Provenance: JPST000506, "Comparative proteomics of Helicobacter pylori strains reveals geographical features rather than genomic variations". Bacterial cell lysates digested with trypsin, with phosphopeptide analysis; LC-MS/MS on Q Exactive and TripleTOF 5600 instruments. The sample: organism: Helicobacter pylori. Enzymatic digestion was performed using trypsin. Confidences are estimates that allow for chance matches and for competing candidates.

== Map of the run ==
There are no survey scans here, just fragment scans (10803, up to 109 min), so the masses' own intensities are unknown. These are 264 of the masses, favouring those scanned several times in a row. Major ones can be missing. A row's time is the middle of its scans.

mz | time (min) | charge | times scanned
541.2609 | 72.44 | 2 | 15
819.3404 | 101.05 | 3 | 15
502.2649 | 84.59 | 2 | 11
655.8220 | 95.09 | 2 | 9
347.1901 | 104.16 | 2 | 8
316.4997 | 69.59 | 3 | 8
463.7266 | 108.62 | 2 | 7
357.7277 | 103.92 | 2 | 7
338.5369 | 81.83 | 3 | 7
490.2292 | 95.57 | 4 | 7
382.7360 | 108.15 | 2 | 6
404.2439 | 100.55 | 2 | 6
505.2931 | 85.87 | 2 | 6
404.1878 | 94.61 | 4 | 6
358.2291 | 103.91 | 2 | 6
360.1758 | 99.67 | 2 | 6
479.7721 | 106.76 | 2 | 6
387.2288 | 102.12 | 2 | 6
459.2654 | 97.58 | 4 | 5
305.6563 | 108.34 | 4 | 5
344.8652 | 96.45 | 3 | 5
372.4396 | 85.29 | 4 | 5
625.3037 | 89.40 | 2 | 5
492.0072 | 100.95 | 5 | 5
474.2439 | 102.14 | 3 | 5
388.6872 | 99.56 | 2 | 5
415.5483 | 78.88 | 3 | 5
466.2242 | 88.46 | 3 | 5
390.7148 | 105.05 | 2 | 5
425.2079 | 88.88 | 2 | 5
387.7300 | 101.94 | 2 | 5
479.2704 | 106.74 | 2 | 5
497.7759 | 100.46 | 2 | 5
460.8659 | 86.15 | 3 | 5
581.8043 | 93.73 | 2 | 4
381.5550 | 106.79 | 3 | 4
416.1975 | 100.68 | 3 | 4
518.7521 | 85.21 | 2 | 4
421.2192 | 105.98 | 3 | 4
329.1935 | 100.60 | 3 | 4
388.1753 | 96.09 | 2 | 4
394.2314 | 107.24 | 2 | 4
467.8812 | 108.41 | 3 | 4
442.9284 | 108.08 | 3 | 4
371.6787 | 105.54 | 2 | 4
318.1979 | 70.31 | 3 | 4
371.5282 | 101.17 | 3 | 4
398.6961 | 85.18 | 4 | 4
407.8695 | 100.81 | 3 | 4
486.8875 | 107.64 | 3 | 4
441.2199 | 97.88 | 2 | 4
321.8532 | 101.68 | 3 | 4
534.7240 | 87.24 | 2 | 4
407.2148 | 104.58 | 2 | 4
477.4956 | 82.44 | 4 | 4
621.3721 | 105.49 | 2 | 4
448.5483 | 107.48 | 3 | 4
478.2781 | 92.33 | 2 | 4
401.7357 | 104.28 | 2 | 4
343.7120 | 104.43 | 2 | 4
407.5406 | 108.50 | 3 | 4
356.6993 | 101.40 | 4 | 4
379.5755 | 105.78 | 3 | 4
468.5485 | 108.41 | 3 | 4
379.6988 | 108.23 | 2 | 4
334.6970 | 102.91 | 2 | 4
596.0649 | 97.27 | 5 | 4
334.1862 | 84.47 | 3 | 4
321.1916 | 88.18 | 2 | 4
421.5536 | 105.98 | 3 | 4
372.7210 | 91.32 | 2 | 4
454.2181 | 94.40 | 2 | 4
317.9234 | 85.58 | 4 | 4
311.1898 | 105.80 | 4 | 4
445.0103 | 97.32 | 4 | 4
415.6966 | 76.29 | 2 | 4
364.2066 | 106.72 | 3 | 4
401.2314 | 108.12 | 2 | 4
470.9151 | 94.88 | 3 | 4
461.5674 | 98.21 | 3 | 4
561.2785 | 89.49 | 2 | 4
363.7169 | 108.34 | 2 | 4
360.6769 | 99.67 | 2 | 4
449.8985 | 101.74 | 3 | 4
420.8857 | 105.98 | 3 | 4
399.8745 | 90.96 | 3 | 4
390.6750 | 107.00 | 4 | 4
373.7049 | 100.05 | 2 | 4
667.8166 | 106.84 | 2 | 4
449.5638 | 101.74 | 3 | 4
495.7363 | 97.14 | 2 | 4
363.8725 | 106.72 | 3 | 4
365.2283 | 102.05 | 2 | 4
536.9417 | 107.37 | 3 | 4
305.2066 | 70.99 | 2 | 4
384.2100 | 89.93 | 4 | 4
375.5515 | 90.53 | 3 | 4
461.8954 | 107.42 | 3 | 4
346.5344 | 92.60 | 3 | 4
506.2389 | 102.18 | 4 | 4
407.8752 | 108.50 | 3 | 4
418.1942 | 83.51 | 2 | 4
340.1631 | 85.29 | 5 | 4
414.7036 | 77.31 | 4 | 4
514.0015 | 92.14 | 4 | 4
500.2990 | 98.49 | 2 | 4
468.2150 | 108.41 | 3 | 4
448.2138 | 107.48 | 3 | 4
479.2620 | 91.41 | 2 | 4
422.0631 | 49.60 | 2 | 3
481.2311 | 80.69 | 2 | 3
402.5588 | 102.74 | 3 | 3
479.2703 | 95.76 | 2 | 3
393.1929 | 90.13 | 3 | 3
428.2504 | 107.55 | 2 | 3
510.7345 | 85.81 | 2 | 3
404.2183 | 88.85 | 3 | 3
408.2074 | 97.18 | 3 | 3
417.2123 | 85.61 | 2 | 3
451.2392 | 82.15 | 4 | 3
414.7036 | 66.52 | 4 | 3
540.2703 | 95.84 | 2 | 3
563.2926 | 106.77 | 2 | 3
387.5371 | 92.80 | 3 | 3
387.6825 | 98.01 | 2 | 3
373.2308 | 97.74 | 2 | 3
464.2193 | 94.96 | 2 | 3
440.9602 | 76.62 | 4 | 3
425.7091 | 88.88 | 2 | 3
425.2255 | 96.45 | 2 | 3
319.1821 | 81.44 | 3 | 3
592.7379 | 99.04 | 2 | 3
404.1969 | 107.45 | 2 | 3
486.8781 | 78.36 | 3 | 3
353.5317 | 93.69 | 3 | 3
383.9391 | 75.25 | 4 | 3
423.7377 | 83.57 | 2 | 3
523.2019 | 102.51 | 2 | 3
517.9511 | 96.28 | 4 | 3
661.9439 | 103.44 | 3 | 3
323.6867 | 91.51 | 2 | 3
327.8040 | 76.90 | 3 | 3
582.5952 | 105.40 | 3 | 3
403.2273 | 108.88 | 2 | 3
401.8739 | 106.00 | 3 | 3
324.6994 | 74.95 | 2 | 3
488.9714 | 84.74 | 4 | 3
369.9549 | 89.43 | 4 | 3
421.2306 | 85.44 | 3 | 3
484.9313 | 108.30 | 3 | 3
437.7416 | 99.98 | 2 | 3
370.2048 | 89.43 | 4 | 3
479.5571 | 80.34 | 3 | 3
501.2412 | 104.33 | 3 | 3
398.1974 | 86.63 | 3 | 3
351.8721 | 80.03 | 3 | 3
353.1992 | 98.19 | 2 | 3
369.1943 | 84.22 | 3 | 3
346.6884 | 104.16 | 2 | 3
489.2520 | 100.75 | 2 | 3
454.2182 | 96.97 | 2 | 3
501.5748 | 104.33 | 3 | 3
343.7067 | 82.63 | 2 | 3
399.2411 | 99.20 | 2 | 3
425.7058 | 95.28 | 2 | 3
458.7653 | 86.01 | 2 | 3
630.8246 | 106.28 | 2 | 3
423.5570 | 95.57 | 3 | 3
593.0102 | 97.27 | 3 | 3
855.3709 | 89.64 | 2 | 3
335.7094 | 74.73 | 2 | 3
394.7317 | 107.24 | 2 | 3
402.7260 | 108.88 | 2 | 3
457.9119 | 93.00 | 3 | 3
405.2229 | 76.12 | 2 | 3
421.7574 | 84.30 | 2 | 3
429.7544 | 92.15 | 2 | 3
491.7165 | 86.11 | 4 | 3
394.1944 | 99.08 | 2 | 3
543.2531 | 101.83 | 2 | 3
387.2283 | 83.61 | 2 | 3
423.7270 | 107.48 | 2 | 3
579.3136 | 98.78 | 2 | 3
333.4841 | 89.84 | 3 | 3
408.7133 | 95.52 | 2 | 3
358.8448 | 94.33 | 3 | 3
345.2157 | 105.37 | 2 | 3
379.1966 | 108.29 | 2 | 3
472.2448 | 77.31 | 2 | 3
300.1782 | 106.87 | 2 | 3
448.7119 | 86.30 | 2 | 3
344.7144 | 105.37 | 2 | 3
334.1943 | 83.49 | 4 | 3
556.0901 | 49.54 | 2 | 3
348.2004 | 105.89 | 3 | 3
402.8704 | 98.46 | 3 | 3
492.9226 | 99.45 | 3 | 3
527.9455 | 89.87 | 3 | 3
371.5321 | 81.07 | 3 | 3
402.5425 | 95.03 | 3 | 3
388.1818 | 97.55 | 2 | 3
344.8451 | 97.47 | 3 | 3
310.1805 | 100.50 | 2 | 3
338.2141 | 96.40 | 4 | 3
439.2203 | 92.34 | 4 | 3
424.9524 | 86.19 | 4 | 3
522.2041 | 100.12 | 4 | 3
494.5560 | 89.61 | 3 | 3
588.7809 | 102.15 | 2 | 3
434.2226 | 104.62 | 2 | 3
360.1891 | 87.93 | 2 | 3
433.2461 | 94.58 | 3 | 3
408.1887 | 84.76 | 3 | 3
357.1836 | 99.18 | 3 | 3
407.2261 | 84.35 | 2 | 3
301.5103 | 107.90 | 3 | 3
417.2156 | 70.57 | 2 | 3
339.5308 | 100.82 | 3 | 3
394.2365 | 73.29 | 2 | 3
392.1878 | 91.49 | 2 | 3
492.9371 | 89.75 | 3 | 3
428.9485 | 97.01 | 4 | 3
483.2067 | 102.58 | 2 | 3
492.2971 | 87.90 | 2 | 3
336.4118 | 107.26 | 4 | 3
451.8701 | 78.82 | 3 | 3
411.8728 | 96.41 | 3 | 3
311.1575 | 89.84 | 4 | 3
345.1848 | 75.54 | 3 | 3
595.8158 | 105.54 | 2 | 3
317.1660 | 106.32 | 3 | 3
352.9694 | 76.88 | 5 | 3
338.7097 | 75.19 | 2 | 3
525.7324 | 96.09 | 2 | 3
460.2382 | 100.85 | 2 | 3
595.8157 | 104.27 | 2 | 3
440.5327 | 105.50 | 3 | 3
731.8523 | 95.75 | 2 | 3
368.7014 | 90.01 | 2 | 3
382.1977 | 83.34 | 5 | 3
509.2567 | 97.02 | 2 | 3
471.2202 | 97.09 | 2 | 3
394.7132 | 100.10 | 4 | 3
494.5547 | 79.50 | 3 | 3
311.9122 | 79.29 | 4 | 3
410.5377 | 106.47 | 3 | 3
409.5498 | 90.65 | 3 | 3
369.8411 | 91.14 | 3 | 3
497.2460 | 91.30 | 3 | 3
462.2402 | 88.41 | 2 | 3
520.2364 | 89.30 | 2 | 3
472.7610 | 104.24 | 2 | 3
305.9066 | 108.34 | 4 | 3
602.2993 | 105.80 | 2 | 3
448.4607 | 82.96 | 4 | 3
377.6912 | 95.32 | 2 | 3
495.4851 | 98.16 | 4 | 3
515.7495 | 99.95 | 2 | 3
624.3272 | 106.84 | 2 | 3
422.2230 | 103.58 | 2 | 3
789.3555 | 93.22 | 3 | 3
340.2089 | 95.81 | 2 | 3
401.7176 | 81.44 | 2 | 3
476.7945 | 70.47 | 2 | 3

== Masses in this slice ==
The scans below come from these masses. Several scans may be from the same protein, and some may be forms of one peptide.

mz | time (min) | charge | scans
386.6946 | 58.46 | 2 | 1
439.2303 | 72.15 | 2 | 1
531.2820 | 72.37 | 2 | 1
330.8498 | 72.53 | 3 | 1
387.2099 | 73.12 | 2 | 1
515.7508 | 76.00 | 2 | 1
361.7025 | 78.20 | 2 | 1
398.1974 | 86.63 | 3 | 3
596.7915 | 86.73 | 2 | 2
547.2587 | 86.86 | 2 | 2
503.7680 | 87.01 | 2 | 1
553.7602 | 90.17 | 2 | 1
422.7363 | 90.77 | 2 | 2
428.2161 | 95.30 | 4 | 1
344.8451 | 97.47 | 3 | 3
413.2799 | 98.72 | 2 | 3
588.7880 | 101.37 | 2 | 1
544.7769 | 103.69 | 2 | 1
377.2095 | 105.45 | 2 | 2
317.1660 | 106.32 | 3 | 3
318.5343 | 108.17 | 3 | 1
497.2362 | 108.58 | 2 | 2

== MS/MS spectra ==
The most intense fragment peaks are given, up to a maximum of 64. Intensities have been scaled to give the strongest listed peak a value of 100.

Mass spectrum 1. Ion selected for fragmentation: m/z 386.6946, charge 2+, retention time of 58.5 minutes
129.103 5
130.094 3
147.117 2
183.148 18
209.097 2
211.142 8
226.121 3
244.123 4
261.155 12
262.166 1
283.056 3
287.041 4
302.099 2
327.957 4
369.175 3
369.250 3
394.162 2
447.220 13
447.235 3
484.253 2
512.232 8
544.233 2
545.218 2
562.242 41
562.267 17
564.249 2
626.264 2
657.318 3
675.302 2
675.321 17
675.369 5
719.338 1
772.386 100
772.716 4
Sequence: PIDGENK [0.98]
Source protein: a variant or close relative of Lon protease (lon, A0A6F8EKQ1)
Explained peaks:
261.16 y2
447.22 y4
562.24 y5
675.32 y6
211.14 b2
512.23 b5
626.26 b6
129.10 y1-H2O
244.12 y2-NH3
544.23 y5-H2O
545.22 y5-NH3
657.32 y6-H2O
183.15 a2

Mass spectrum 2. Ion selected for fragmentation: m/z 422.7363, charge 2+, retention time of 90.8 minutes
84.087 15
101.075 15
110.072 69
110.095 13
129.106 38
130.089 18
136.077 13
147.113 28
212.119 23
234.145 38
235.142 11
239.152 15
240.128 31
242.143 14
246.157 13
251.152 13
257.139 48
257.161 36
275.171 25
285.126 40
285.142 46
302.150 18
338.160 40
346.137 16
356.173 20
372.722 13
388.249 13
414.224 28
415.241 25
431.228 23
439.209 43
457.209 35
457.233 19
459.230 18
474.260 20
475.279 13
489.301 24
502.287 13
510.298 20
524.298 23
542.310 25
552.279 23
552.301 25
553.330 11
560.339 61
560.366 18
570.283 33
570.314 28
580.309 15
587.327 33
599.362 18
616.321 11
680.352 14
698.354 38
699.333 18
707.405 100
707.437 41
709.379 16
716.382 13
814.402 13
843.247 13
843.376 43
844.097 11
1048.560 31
Sequence: HFATLQK [0.99]
Source protein: Porphobilinogen deaminase (hemC, P56140)
Explained peaks:
147.11 y1
275.17 y2
388.25 y3
489.30 y4
560.34 y5
707.41 y6
356.17 b3
698.35 b6
130.09 y1-NH3
257.16 y2-H2O
338.16 b3-H2O
439.21 b4-H2O
552.30 b5-H2O
680.35 b6-H2O
257.14 a2
414.22 precursor-NH3++
110.07 H immonium

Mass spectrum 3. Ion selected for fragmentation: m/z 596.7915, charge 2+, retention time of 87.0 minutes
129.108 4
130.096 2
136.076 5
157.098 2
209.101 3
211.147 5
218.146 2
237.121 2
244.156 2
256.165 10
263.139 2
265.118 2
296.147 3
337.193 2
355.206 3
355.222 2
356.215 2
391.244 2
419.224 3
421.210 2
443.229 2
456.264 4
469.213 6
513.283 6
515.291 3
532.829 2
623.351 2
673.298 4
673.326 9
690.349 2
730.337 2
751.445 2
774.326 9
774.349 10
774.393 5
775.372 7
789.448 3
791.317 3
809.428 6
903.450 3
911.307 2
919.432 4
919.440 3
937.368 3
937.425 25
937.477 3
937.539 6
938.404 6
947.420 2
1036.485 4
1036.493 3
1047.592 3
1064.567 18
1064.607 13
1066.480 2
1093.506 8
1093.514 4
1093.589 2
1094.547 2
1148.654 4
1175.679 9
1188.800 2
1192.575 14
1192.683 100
Sequence: VGVYTC(cam)GTHAK [0.99]
Source protein: a variant or close relative of Cytosol aminopeptidase (pepA, O25294)
Explained peaks:
218.15 y2
355.21 y3
456.26 y4
513.28 y5
673.30 y6
774.35 y7
937.43 y8
469.21 y8++
1036.49 y9
1093.51 y10
157.10 b2
256.17 b3
419.22 b4
1192.58 precursor
421.21 int(GVYT)
136.08 Y immonium

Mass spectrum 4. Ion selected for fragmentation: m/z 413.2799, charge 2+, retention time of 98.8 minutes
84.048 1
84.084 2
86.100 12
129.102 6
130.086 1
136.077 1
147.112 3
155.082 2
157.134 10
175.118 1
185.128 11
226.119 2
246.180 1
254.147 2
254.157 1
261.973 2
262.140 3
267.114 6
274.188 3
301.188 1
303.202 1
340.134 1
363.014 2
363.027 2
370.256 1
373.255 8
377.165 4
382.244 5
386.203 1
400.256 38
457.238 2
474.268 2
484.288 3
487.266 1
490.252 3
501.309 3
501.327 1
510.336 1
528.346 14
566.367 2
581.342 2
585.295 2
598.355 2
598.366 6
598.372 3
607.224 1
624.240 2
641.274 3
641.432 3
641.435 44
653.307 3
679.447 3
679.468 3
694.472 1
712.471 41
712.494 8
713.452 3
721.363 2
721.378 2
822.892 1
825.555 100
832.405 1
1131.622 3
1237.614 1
Sequence: IALKPGVK [0.99]
Source protein: Uncharacterized protein (DD776_06450, A0A496J811)
Explained peaks:
147.11 y1
246.18 y2
303.20 y3
400.26 y4
528.35 y5
641.44 y6
712.47 y7
185.13 b2
679.45 b7
129.10 y1-H2O
130.09 y1-NH3
382.24 y4-H2O
157.13 a2
825.56 precursor
155.08 int(PG)
254.15 int(PGV)

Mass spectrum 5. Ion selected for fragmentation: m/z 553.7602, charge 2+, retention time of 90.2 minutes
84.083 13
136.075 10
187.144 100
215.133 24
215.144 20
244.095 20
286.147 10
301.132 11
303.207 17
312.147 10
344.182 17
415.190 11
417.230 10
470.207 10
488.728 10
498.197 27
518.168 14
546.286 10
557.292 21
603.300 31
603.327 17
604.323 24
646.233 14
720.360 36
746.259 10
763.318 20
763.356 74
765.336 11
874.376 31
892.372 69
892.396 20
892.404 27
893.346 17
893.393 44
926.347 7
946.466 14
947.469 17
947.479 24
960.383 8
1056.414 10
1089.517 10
Sequence: TLEC(cam)GENGVK [0.99]
Source protein: Succinyl-diaminopimelate desuccinylase (dapE, O25002)
Explained peaks:
303.21 y3
546.29 y5
603.30 y6
763.36 y7
892.37 y8
344.18 b3
874.38 y8-H2O
187.14 a2

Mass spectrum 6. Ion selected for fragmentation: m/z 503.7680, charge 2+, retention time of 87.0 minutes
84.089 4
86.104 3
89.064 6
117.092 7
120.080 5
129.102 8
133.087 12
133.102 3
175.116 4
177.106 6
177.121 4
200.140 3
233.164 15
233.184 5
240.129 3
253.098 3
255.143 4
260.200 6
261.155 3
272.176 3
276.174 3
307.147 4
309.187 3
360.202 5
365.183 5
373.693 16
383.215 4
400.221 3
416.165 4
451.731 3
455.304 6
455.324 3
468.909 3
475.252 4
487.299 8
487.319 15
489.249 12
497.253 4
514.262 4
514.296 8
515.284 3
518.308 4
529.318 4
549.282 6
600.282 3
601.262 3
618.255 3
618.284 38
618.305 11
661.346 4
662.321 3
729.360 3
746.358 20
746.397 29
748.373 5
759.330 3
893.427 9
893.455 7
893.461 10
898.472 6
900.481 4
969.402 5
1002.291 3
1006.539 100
Sequence: LFKEENAR [0.90]
Source protein: Bifunctional DNA-directed RNA polymerase subunit beta-beta' (rpoBC, O25806)
Explained peaks:
175.12 y1
360.20 y3
489.25 y4
618.28 y5
373.69 y6++
893.46 y7
261.16 b2
600.28 y5-H2O
601.26 y5-NH3
729.36 y6-NH3
365.18 y6-NH3++
233.16 a2
1006.54 precursor
120.08 F immonium

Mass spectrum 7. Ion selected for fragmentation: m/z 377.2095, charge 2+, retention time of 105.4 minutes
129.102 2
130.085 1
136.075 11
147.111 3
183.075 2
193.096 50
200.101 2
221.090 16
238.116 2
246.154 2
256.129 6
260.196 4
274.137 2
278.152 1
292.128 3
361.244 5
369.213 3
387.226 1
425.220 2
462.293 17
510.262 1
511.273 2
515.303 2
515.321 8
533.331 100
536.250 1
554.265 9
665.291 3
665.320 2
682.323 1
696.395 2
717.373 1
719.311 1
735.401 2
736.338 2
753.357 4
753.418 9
Sequence: GYATTLK [0.50]; GYATTIK [0.50]
Source protein: Bifunctional DNA-directed RNA polymerase subunit beta-beta' (rpoBC, O25806)
Explained peaks, taking the likeliest candidate:
147.11 y1
260.20 y2
361.24 y3
462.29 y4
533.33 y5
696.40 y6
221.09 b2
292.13 b3
129.10 y1-H2O
130.09 y1-NH3
515.32 y5-H2O
193.10 a2
753.42 precursor
256.13 int(ATT-H2O)
274.14 int(ATT)
387.23 int(ATTL)
136.08 Y immonium

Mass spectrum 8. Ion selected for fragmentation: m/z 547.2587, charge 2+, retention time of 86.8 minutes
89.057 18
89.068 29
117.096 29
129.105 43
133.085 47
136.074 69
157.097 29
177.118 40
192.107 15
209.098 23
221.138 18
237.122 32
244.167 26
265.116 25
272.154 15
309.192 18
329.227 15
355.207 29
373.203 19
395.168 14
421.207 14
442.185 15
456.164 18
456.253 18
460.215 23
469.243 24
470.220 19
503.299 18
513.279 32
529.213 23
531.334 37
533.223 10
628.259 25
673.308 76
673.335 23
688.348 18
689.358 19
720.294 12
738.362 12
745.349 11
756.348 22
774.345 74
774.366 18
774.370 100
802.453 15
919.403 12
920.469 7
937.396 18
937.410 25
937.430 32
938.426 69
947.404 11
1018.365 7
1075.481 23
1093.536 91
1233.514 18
Against scan 3, the neutral mass is about 99.07 Da lighter. Shared peaks include that scan's y3, y4, y5, y6, y7 and y8. Moved by the same mass: scan 3's b3 to 157.10 (b2 here).
Sequence: GVYTC(cam)GTHAK [0.99]
Source protein: a variant or close relative of Cytosol aminopeptidase (pepA, O25294)
Explained peaks:
355.21 y3
456.25 y4
513.28 y5
673.31 y6
774.37 y7
937.41 y8
157.10 b2
421.21 b4
947.40 b9
756.35 y7-H2O
919.40 y8-H2O
460.22 y8-H2O++
456.16 int(C(cam)GTH)
136.07 Y immonium

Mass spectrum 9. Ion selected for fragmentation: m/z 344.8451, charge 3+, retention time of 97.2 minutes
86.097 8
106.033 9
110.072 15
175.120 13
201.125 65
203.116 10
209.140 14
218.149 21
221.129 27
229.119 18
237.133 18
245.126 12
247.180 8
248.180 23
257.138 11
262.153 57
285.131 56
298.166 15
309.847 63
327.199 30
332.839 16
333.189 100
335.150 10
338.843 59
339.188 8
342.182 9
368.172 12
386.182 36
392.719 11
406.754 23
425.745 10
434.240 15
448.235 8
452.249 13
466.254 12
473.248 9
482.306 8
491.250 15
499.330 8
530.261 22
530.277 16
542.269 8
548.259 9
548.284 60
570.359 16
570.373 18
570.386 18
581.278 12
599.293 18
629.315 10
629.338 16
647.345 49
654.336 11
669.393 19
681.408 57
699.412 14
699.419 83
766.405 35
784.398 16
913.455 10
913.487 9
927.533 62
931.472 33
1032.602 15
Sequence: TFHVGGTASR [0.99]
Source protein: Bifunctional DNA-directed RNA polymerase subunit beta-beta' (rpoBC, O25806)
Explained peaks:
175.12 y1
262.15 y2
333.19 y3
434.24 y4
491.25 y5
548.28 y6
647.35 y7
784.40 y8
931.47 y9
386.18 b3
542.27 b5
599.29 b6
245.13 y2-NH3
473.25 y5-H2O
530.26 y6-H2O
629.34 y7-H2O
766.41 y8-H2O
913.46 y9-H2O
368.17 b3-H2O
581.28 b6-H2O
221.13 a2
338.84 precursor-H2O+++
209.14 int(HV-CO)
237.13 int(HV)
110.07 H immonium

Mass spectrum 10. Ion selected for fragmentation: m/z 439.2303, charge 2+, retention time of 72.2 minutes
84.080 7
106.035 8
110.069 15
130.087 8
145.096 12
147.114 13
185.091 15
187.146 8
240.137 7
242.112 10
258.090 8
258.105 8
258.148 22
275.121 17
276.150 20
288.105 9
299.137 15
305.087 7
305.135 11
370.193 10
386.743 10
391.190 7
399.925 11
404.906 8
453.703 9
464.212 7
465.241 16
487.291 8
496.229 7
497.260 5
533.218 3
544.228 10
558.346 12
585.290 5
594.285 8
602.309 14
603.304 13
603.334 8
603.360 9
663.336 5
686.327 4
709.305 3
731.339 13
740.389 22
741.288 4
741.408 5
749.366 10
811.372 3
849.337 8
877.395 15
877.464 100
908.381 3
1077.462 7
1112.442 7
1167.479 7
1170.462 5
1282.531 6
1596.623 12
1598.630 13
Sequence: HHLVDEK [0.95]
Source protein: Bifunctional DNA-directed RNA polymerase subunit beta-beta' (rpoBC, O25806)
Explained peaks:
147.11 y1
276.15 y2
391.19 y3
603.33 y5
740.39 y6
275.12 b2
602.31 b5
731.34 b6
130.09 y1-NH3
258.15 y2-H2O
370.19 b3-H2O
465.24 int(HLVD)
84.08 K-NH3 immonium
110.07 H immonium

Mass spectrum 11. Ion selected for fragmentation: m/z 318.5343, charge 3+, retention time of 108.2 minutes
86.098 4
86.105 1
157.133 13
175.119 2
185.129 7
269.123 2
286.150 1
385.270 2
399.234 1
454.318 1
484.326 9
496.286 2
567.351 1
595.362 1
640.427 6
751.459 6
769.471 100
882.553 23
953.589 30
Sequence: AIERPLVR [0.99]
Source protein: Lon protease (lon, A0A6F8EKQ1)
Explained peaks:
175.12 y1
484.33 y4
640.43 y5
769.47 y6
882.55 y7
185.13 b2
751.46 y6-H2O
157.13 a2
953.59 precursor
286.15 int(ER)
399.23 int(IER)
496.29 int(IERP)
86.10 L/I immonium

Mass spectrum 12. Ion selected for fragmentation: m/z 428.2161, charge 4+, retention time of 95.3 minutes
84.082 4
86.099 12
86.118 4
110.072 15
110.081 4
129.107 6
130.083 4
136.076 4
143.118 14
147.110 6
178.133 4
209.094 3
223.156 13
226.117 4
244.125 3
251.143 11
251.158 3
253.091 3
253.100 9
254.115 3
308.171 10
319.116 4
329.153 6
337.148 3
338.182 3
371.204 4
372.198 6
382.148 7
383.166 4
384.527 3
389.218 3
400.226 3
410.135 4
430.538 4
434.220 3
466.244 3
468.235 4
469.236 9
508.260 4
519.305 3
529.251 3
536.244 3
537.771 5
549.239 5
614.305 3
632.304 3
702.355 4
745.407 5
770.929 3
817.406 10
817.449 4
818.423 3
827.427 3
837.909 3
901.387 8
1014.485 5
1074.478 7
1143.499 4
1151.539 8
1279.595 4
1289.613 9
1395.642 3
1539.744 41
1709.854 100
Sequence: GLHLSQHNRYDQNK [0.90]
Source protein: Type IIS restriction enzyme R protein (MBOIIR) (A0A6F8EMR2)
Explained peaks:
389.22 y3
469.24 y7++
537.77 y8++
1289.61 y10
430.54 y10+++
468.24 y11+++
1539.74 y12
308.17 b3
244.13 y2-NH3
371.20 y3-H2O
529.25 y8-NH3++
818.42 y13-NH3++
143.12 a2
1709.85 precursor
338.18 int(HLS)
434.22 int(NRY)
466.24 int(HLSQ)
84.08 K-NH3 immonium
86.10 L/I immonium
110.07 H immonium
136.08 Y immonium

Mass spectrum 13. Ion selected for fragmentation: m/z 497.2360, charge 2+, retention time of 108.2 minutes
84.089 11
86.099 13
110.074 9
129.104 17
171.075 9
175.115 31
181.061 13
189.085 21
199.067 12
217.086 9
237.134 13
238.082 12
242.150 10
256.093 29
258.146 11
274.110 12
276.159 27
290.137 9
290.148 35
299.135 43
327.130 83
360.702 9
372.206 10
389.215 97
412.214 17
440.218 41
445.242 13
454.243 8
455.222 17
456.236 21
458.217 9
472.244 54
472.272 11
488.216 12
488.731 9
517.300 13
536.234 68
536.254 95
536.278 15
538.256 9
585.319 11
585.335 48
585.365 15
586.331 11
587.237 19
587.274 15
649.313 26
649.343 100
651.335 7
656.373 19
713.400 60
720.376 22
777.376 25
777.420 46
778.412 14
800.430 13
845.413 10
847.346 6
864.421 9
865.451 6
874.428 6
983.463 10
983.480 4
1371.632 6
Sequence: ESGALM(ox)VDR [0.99]
Source protein: Inorganic pyrophosphatase (ppa, P56153)
Explained peaks:
290.15 y2
389.22 y3
536.25 y4
649.34 y5
720.38 y6
864.42 y8
217.09 b2
274.11 b3
458.22 b5
656.37 y6-CH4SO
713.40 y7-CH4SO
800.43 y8-CH4SO
199.07 b2-H2O
256.09 b3-H2O
327.13 b4-H2O
440.22 b5-H2O
189.09 a2
488.73 precursor-NH3++
242.15 int(GAL)
86.10 L/I immonium

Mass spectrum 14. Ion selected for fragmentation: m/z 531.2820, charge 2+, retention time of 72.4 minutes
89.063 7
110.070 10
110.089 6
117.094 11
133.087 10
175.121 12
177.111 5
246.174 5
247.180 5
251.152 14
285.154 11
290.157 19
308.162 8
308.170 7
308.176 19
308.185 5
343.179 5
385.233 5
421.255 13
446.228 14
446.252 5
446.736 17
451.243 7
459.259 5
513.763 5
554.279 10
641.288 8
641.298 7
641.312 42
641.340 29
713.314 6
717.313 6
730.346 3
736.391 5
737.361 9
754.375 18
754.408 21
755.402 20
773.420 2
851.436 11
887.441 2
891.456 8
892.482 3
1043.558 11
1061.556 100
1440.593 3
Sequence: GLHLSQHNR [0.99]
Source protein: Type IIS restriction enzyme R protein (MBOIIR) (A0A6F8EMR2)
Explained peaks:
175.12 y1
554.28 y4
641.31 y5
754.41 y6
891.46 y7
446.23 y7++
308.17 b3
421.26 b4
773.42 b7
887.44 b8
736.39 y6-H2O
737.36 y6-NH3
290.16 b3-H2O
755.40 b7-H2O
1061.56 precursor
110.07 H immonium

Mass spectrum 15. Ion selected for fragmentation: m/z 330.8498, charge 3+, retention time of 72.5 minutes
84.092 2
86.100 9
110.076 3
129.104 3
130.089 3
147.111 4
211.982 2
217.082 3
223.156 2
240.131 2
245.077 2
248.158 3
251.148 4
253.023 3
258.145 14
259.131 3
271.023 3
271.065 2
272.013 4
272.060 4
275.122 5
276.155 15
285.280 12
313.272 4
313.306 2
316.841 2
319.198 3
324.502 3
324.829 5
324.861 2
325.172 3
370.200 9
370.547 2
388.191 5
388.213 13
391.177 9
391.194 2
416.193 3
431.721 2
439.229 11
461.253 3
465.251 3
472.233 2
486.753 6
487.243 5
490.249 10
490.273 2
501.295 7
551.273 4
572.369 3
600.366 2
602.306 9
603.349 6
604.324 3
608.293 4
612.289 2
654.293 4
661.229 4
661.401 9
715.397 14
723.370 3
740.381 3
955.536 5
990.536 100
Compared with scan 10, the neutral mass is about 113.08 Da heavier. Shared peaks include that scan's y1, y2 and y6. Moved by the same mass: scan 10's b2 to 388.21 (b3 here), b5 to 715.40 (b6 here).
Sequence: LHHLVDEK [0.99]
Source protein: Bifunctional DNA-directed RNA polymerase subunit beta-beta' (rpoBC, O25806)
Explained peaks:
147.11 y1
276.16 y2
391.18 y3
490.25 y4
740.38 y6
439.23 y7++
251.15 b2
388.21 b3
501.30 b4
600.37 b5
715.40 b6
258.15 y2-H2O
259.13 y2-NH3
472.23 y4-H2O
723.37 y6-NH3
370.20 b3-H2O
223.16 a2
572.37 a5
325.17 precursor-NH3+++
990.54 precursor

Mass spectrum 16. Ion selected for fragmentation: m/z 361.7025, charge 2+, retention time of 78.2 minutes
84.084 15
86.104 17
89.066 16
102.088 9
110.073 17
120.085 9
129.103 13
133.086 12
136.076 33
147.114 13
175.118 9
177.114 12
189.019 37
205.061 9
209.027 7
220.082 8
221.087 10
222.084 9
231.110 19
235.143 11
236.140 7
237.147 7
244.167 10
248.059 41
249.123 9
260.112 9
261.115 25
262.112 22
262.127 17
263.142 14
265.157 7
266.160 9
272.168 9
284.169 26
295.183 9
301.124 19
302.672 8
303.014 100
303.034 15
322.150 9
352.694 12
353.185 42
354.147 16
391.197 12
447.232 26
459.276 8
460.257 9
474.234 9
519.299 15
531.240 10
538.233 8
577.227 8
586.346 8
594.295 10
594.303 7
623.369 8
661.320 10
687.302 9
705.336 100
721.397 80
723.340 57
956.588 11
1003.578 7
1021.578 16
Sequence: not identified

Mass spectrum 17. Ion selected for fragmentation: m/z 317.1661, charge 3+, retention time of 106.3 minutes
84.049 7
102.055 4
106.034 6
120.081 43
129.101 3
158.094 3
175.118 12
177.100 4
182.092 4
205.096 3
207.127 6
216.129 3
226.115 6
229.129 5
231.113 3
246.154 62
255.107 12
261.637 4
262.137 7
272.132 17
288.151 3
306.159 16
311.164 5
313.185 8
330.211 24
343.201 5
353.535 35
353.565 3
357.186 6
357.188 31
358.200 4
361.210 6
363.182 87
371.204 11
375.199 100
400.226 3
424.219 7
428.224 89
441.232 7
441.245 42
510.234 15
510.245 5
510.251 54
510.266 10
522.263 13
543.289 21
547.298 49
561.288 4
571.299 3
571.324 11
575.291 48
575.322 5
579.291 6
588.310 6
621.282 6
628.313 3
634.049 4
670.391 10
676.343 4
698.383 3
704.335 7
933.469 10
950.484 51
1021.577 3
Sequence: DRVGFEAR [0.99]
Source protein: Bifunctional DNA-directed RNA polymerase subunit beta-beta' (rpoBC, O25806)
Explained peaks:
175.12 y1
246.15 y2
375.20 y3
522.26 y4
261.64 y4++
579.29 y5
272.13 b2
371.20 b3
428.22 b4
575.29 b5
288.15 b5++
704.34 b6
158.09 y1-NH3
229.13 y2-NH3
357.19 y3-H2O
561.29 y5-H2O
255.11 b2-NH3
177.10 b3-H2O++
400.23 a4
547.30 a5
676.34 a6
311.16 precursor-H2O+++
205.10 int(GF)
102.06 E immonium
120.08 F immonium

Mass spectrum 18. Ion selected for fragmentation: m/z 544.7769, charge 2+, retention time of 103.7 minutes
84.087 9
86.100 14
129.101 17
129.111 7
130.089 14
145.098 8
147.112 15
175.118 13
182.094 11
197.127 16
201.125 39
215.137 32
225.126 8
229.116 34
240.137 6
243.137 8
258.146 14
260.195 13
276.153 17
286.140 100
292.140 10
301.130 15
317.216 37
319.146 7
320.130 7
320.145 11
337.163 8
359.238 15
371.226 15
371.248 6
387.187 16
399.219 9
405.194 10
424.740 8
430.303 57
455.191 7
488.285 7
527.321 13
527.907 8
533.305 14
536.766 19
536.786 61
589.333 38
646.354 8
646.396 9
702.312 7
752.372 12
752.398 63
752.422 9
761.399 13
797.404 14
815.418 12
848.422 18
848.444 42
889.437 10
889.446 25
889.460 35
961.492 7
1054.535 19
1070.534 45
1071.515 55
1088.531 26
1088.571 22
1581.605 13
Sequence: QAHYTEALR [0.99]
Source protein: Uncharacterized protein (A0A6F8EWI3)
Explained peaks:
175.12 y1
359.24 y3
488.29 y4
589.33 y5
752.40 y6
889.45 y7
337.16 b3
182.09 b2-H2O
319.15 b3-H2O
320.13 b3-NH3
292.14 b5-H2O++

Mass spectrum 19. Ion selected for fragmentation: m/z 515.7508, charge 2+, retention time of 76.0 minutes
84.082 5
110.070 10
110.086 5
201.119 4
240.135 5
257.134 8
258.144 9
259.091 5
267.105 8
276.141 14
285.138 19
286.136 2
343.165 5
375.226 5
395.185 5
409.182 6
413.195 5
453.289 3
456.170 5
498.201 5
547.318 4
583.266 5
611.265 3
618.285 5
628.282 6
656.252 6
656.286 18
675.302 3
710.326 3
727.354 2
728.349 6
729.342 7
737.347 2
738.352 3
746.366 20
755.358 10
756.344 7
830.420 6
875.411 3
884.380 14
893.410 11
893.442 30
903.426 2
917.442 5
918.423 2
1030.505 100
Sequence: HFQNEVEK [0.99]
Source protein: Glycolate oxidase subunit GlcD (glcD, A0ABD7CBK1)
Explained peaks:
375.23 y3
746.37 y6
893.44 y7
285.14 b2
413.20 b3
656.29 b5
755.36 b6
884.38 b7
258.14 y2-H2O
728.35 y6-H2O
729.34 y6-NH3
875.41 y7-H2O
395.19 b3-H2O
737.35 b6-H2O
727.35 a6
1030.51 precursor
343.17 int(NEV)
84.08 K-NH3 immonium
110.07 H immonium

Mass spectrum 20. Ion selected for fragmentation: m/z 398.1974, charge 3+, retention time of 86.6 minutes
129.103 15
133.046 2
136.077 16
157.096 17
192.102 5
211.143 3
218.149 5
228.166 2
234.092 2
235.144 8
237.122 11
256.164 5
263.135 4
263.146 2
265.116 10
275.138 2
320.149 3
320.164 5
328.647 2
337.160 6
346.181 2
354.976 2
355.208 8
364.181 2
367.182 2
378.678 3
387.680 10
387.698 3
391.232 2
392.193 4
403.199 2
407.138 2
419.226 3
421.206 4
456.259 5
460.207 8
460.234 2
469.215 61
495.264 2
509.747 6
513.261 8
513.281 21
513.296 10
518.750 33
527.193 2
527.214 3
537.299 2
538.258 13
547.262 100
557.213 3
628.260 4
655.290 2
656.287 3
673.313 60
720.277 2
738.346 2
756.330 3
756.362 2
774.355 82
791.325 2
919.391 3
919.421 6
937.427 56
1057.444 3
Same neutral mass as scan 3, at another charge and at about the same time. Recurring here: scan 3's y2, y3, y4, y5, y6, y7, y8 and y8++.
Sequence: VGVYTC(cam)GTHAK [0.99]
Source protein: a variant or close relative of Cytosol aminopeptidase (pepA, O25294)
Explained peaks:
218.15 y2
355.21 y3
456.26 y4
513.28 y5
673.31 y6
337.16 y6++
774.36 y7
387.68 y7++
937.43 y8
469.22 y8++
518.75 y9++
547.26 y10++
157.10 b2
256.16 b3
419.23 b4
495.26 y5-H2O
655.29 y6-H2O
656.29 y6-NH3
328.65 y6-NH3++
378.68 y7-H2O++
919.42 y8-H2O
460.21 y8-H2O++
509.75 y9-H2O++
538.26 y10-H2O++
129.10 a2
391.23 a4
392.19 precursor-H2O+++
320.16 int(GVY)
136.08 Y immonium

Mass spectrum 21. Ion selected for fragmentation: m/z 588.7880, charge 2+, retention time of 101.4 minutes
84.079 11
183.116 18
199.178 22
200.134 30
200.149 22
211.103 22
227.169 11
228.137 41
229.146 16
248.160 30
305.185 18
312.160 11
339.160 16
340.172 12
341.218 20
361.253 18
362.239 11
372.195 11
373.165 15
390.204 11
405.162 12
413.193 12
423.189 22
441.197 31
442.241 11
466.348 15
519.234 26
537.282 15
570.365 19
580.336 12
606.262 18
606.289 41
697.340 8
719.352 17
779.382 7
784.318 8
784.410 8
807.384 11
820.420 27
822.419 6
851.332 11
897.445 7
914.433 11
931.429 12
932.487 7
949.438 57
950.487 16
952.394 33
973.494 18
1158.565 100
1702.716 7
Sequence: QVETISEQDK [0.75]; QVETLSEQDK [0.25]
Source protein: Heme chaperone HemW (EC574_04470, A0A438ZIF0)
Explained peaks, taking the likeliest candidate:
390.20 y3
519.23 y4
606.26 y5
719.35 y6
820.42 y7
949.44 y8
228.14 b2
372.20 y3-H2O
373.17 y3-NH3
931.43 y8-H2O
211.10 b2-NH3
339.16 b3-H2O
441.20 b4-NH3
897.45 b8-H2O
200.13 a2
84.08 K-NH3 immonium

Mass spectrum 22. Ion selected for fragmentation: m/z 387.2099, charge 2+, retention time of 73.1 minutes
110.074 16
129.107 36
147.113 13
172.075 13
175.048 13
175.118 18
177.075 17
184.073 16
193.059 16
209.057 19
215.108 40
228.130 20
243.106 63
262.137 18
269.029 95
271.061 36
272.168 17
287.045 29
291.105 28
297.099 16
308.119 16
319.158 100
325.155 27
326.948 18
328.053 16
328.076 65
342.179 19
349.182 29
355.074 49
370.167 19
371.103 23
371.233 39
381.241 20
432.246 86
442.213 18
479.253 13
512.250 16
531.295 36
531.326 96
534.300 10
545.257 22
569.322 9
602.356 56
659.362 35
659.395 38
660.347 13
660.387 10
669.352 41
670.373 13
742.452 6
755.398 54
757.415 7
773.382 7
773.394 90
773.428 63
Sequence: NGAVIGDK [0.99]
Source protein: Plasminogen-binding protein PgbB (pgbB, O25534)
Explained peaks:
147.11 y1
262.14 y2
319.16 y3
432.25 y4
602.36 y6
659.36 y7
243.11 b3
342.18 b4
325.16 b4-NH3

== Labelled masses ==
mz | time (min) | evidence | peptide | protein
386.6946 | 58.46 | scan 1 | PIDGENK | a variant or close relative of lon
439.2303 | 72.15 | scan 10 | HHLVDEK | rpoBC
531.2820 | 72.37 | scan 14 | GLHLSQHNR | Type IIS restriction enzyme R protein (MBOIIR) (A0A6F8EMR2)
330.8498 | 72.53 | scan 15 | LHHLVDEK | rpoBC
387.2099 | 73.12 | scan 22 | NGAVIGDK | pgbB
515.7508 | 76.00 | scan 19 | HFQNEVEK | glcD
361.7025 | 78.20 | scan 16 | not assigned | -
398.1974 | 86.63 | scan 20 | VGVYTC(cam)GTHAK | a variant or close relative of pepA
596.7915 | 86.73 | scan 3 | VGVYTC(cam)GTHAK | a variant or close relative of pepA
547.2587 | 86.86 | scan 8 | GVYTC(cam)GTHAK | a variant or close relative of pepA
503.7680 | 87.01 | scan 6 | LFKEENAR | rpoBC
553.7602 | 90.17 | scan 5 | TLEC(cam)GENGVK | dapE
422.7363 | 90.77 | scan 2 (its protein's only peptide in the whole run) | HFATLQK | hemC (rests on one peptide)
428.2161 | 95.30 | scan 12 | GLHLSQHNRYDQNK | Type IIS restriction enzyme R protein (MBOIIR) (A0A6F8EMR2)
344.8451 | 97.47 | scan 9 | TFHVGGTASR | rpoBC
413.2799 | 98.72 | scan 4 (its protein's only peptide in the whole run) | IALKPGVK | Uncharacterized protein (A0A496J811) (rests on one peptide)
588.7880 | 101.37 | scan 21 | QVETISEQDK (I or L uncertain) | Heme chaperone HemW (A0A438ZIF0)
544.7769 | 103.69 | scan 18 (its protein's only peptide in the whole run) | QAHYTEALR | Uncharacterized protein (A0A6F8EWI3) (rests on one peptide)
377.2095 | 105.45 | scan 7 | GYATTLK (I or L uncertain) | rpoBC
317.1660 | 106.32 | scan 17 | DRVGFEAR | rpoBC
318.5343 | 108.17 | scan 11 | AIERPLVR | lon
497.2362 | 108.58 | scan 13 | ESGALM(ox)VDR | ppa

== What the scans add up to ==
- Scans 1 and 11: 2 peptides of Lon protease (lon, A0A6F8EKQ1) or of its close relatives.
- Scans 3, 8 and 20: 2 peptides of Cytosol aminopeptidase (pepA, O25294) or of its close relatives.
- Scans 6, 7, 9, 10, 15 and 17: 6 peptides of Bifunctional DNA-directed RNA polymerase subunit beta-beta' (rpoBC, O25806). These scans cover residues 555-562, 1267-1274, 1778-1784, 2299-2308 and 2794-2801 of its 2890 residues.
- Scans 12 and 14: 2 peptides of Type IIS restriction enzyme R protein (MBOIIR) (A0A6F8EMR2). These scans cover residues 35-48 of its 423 residues.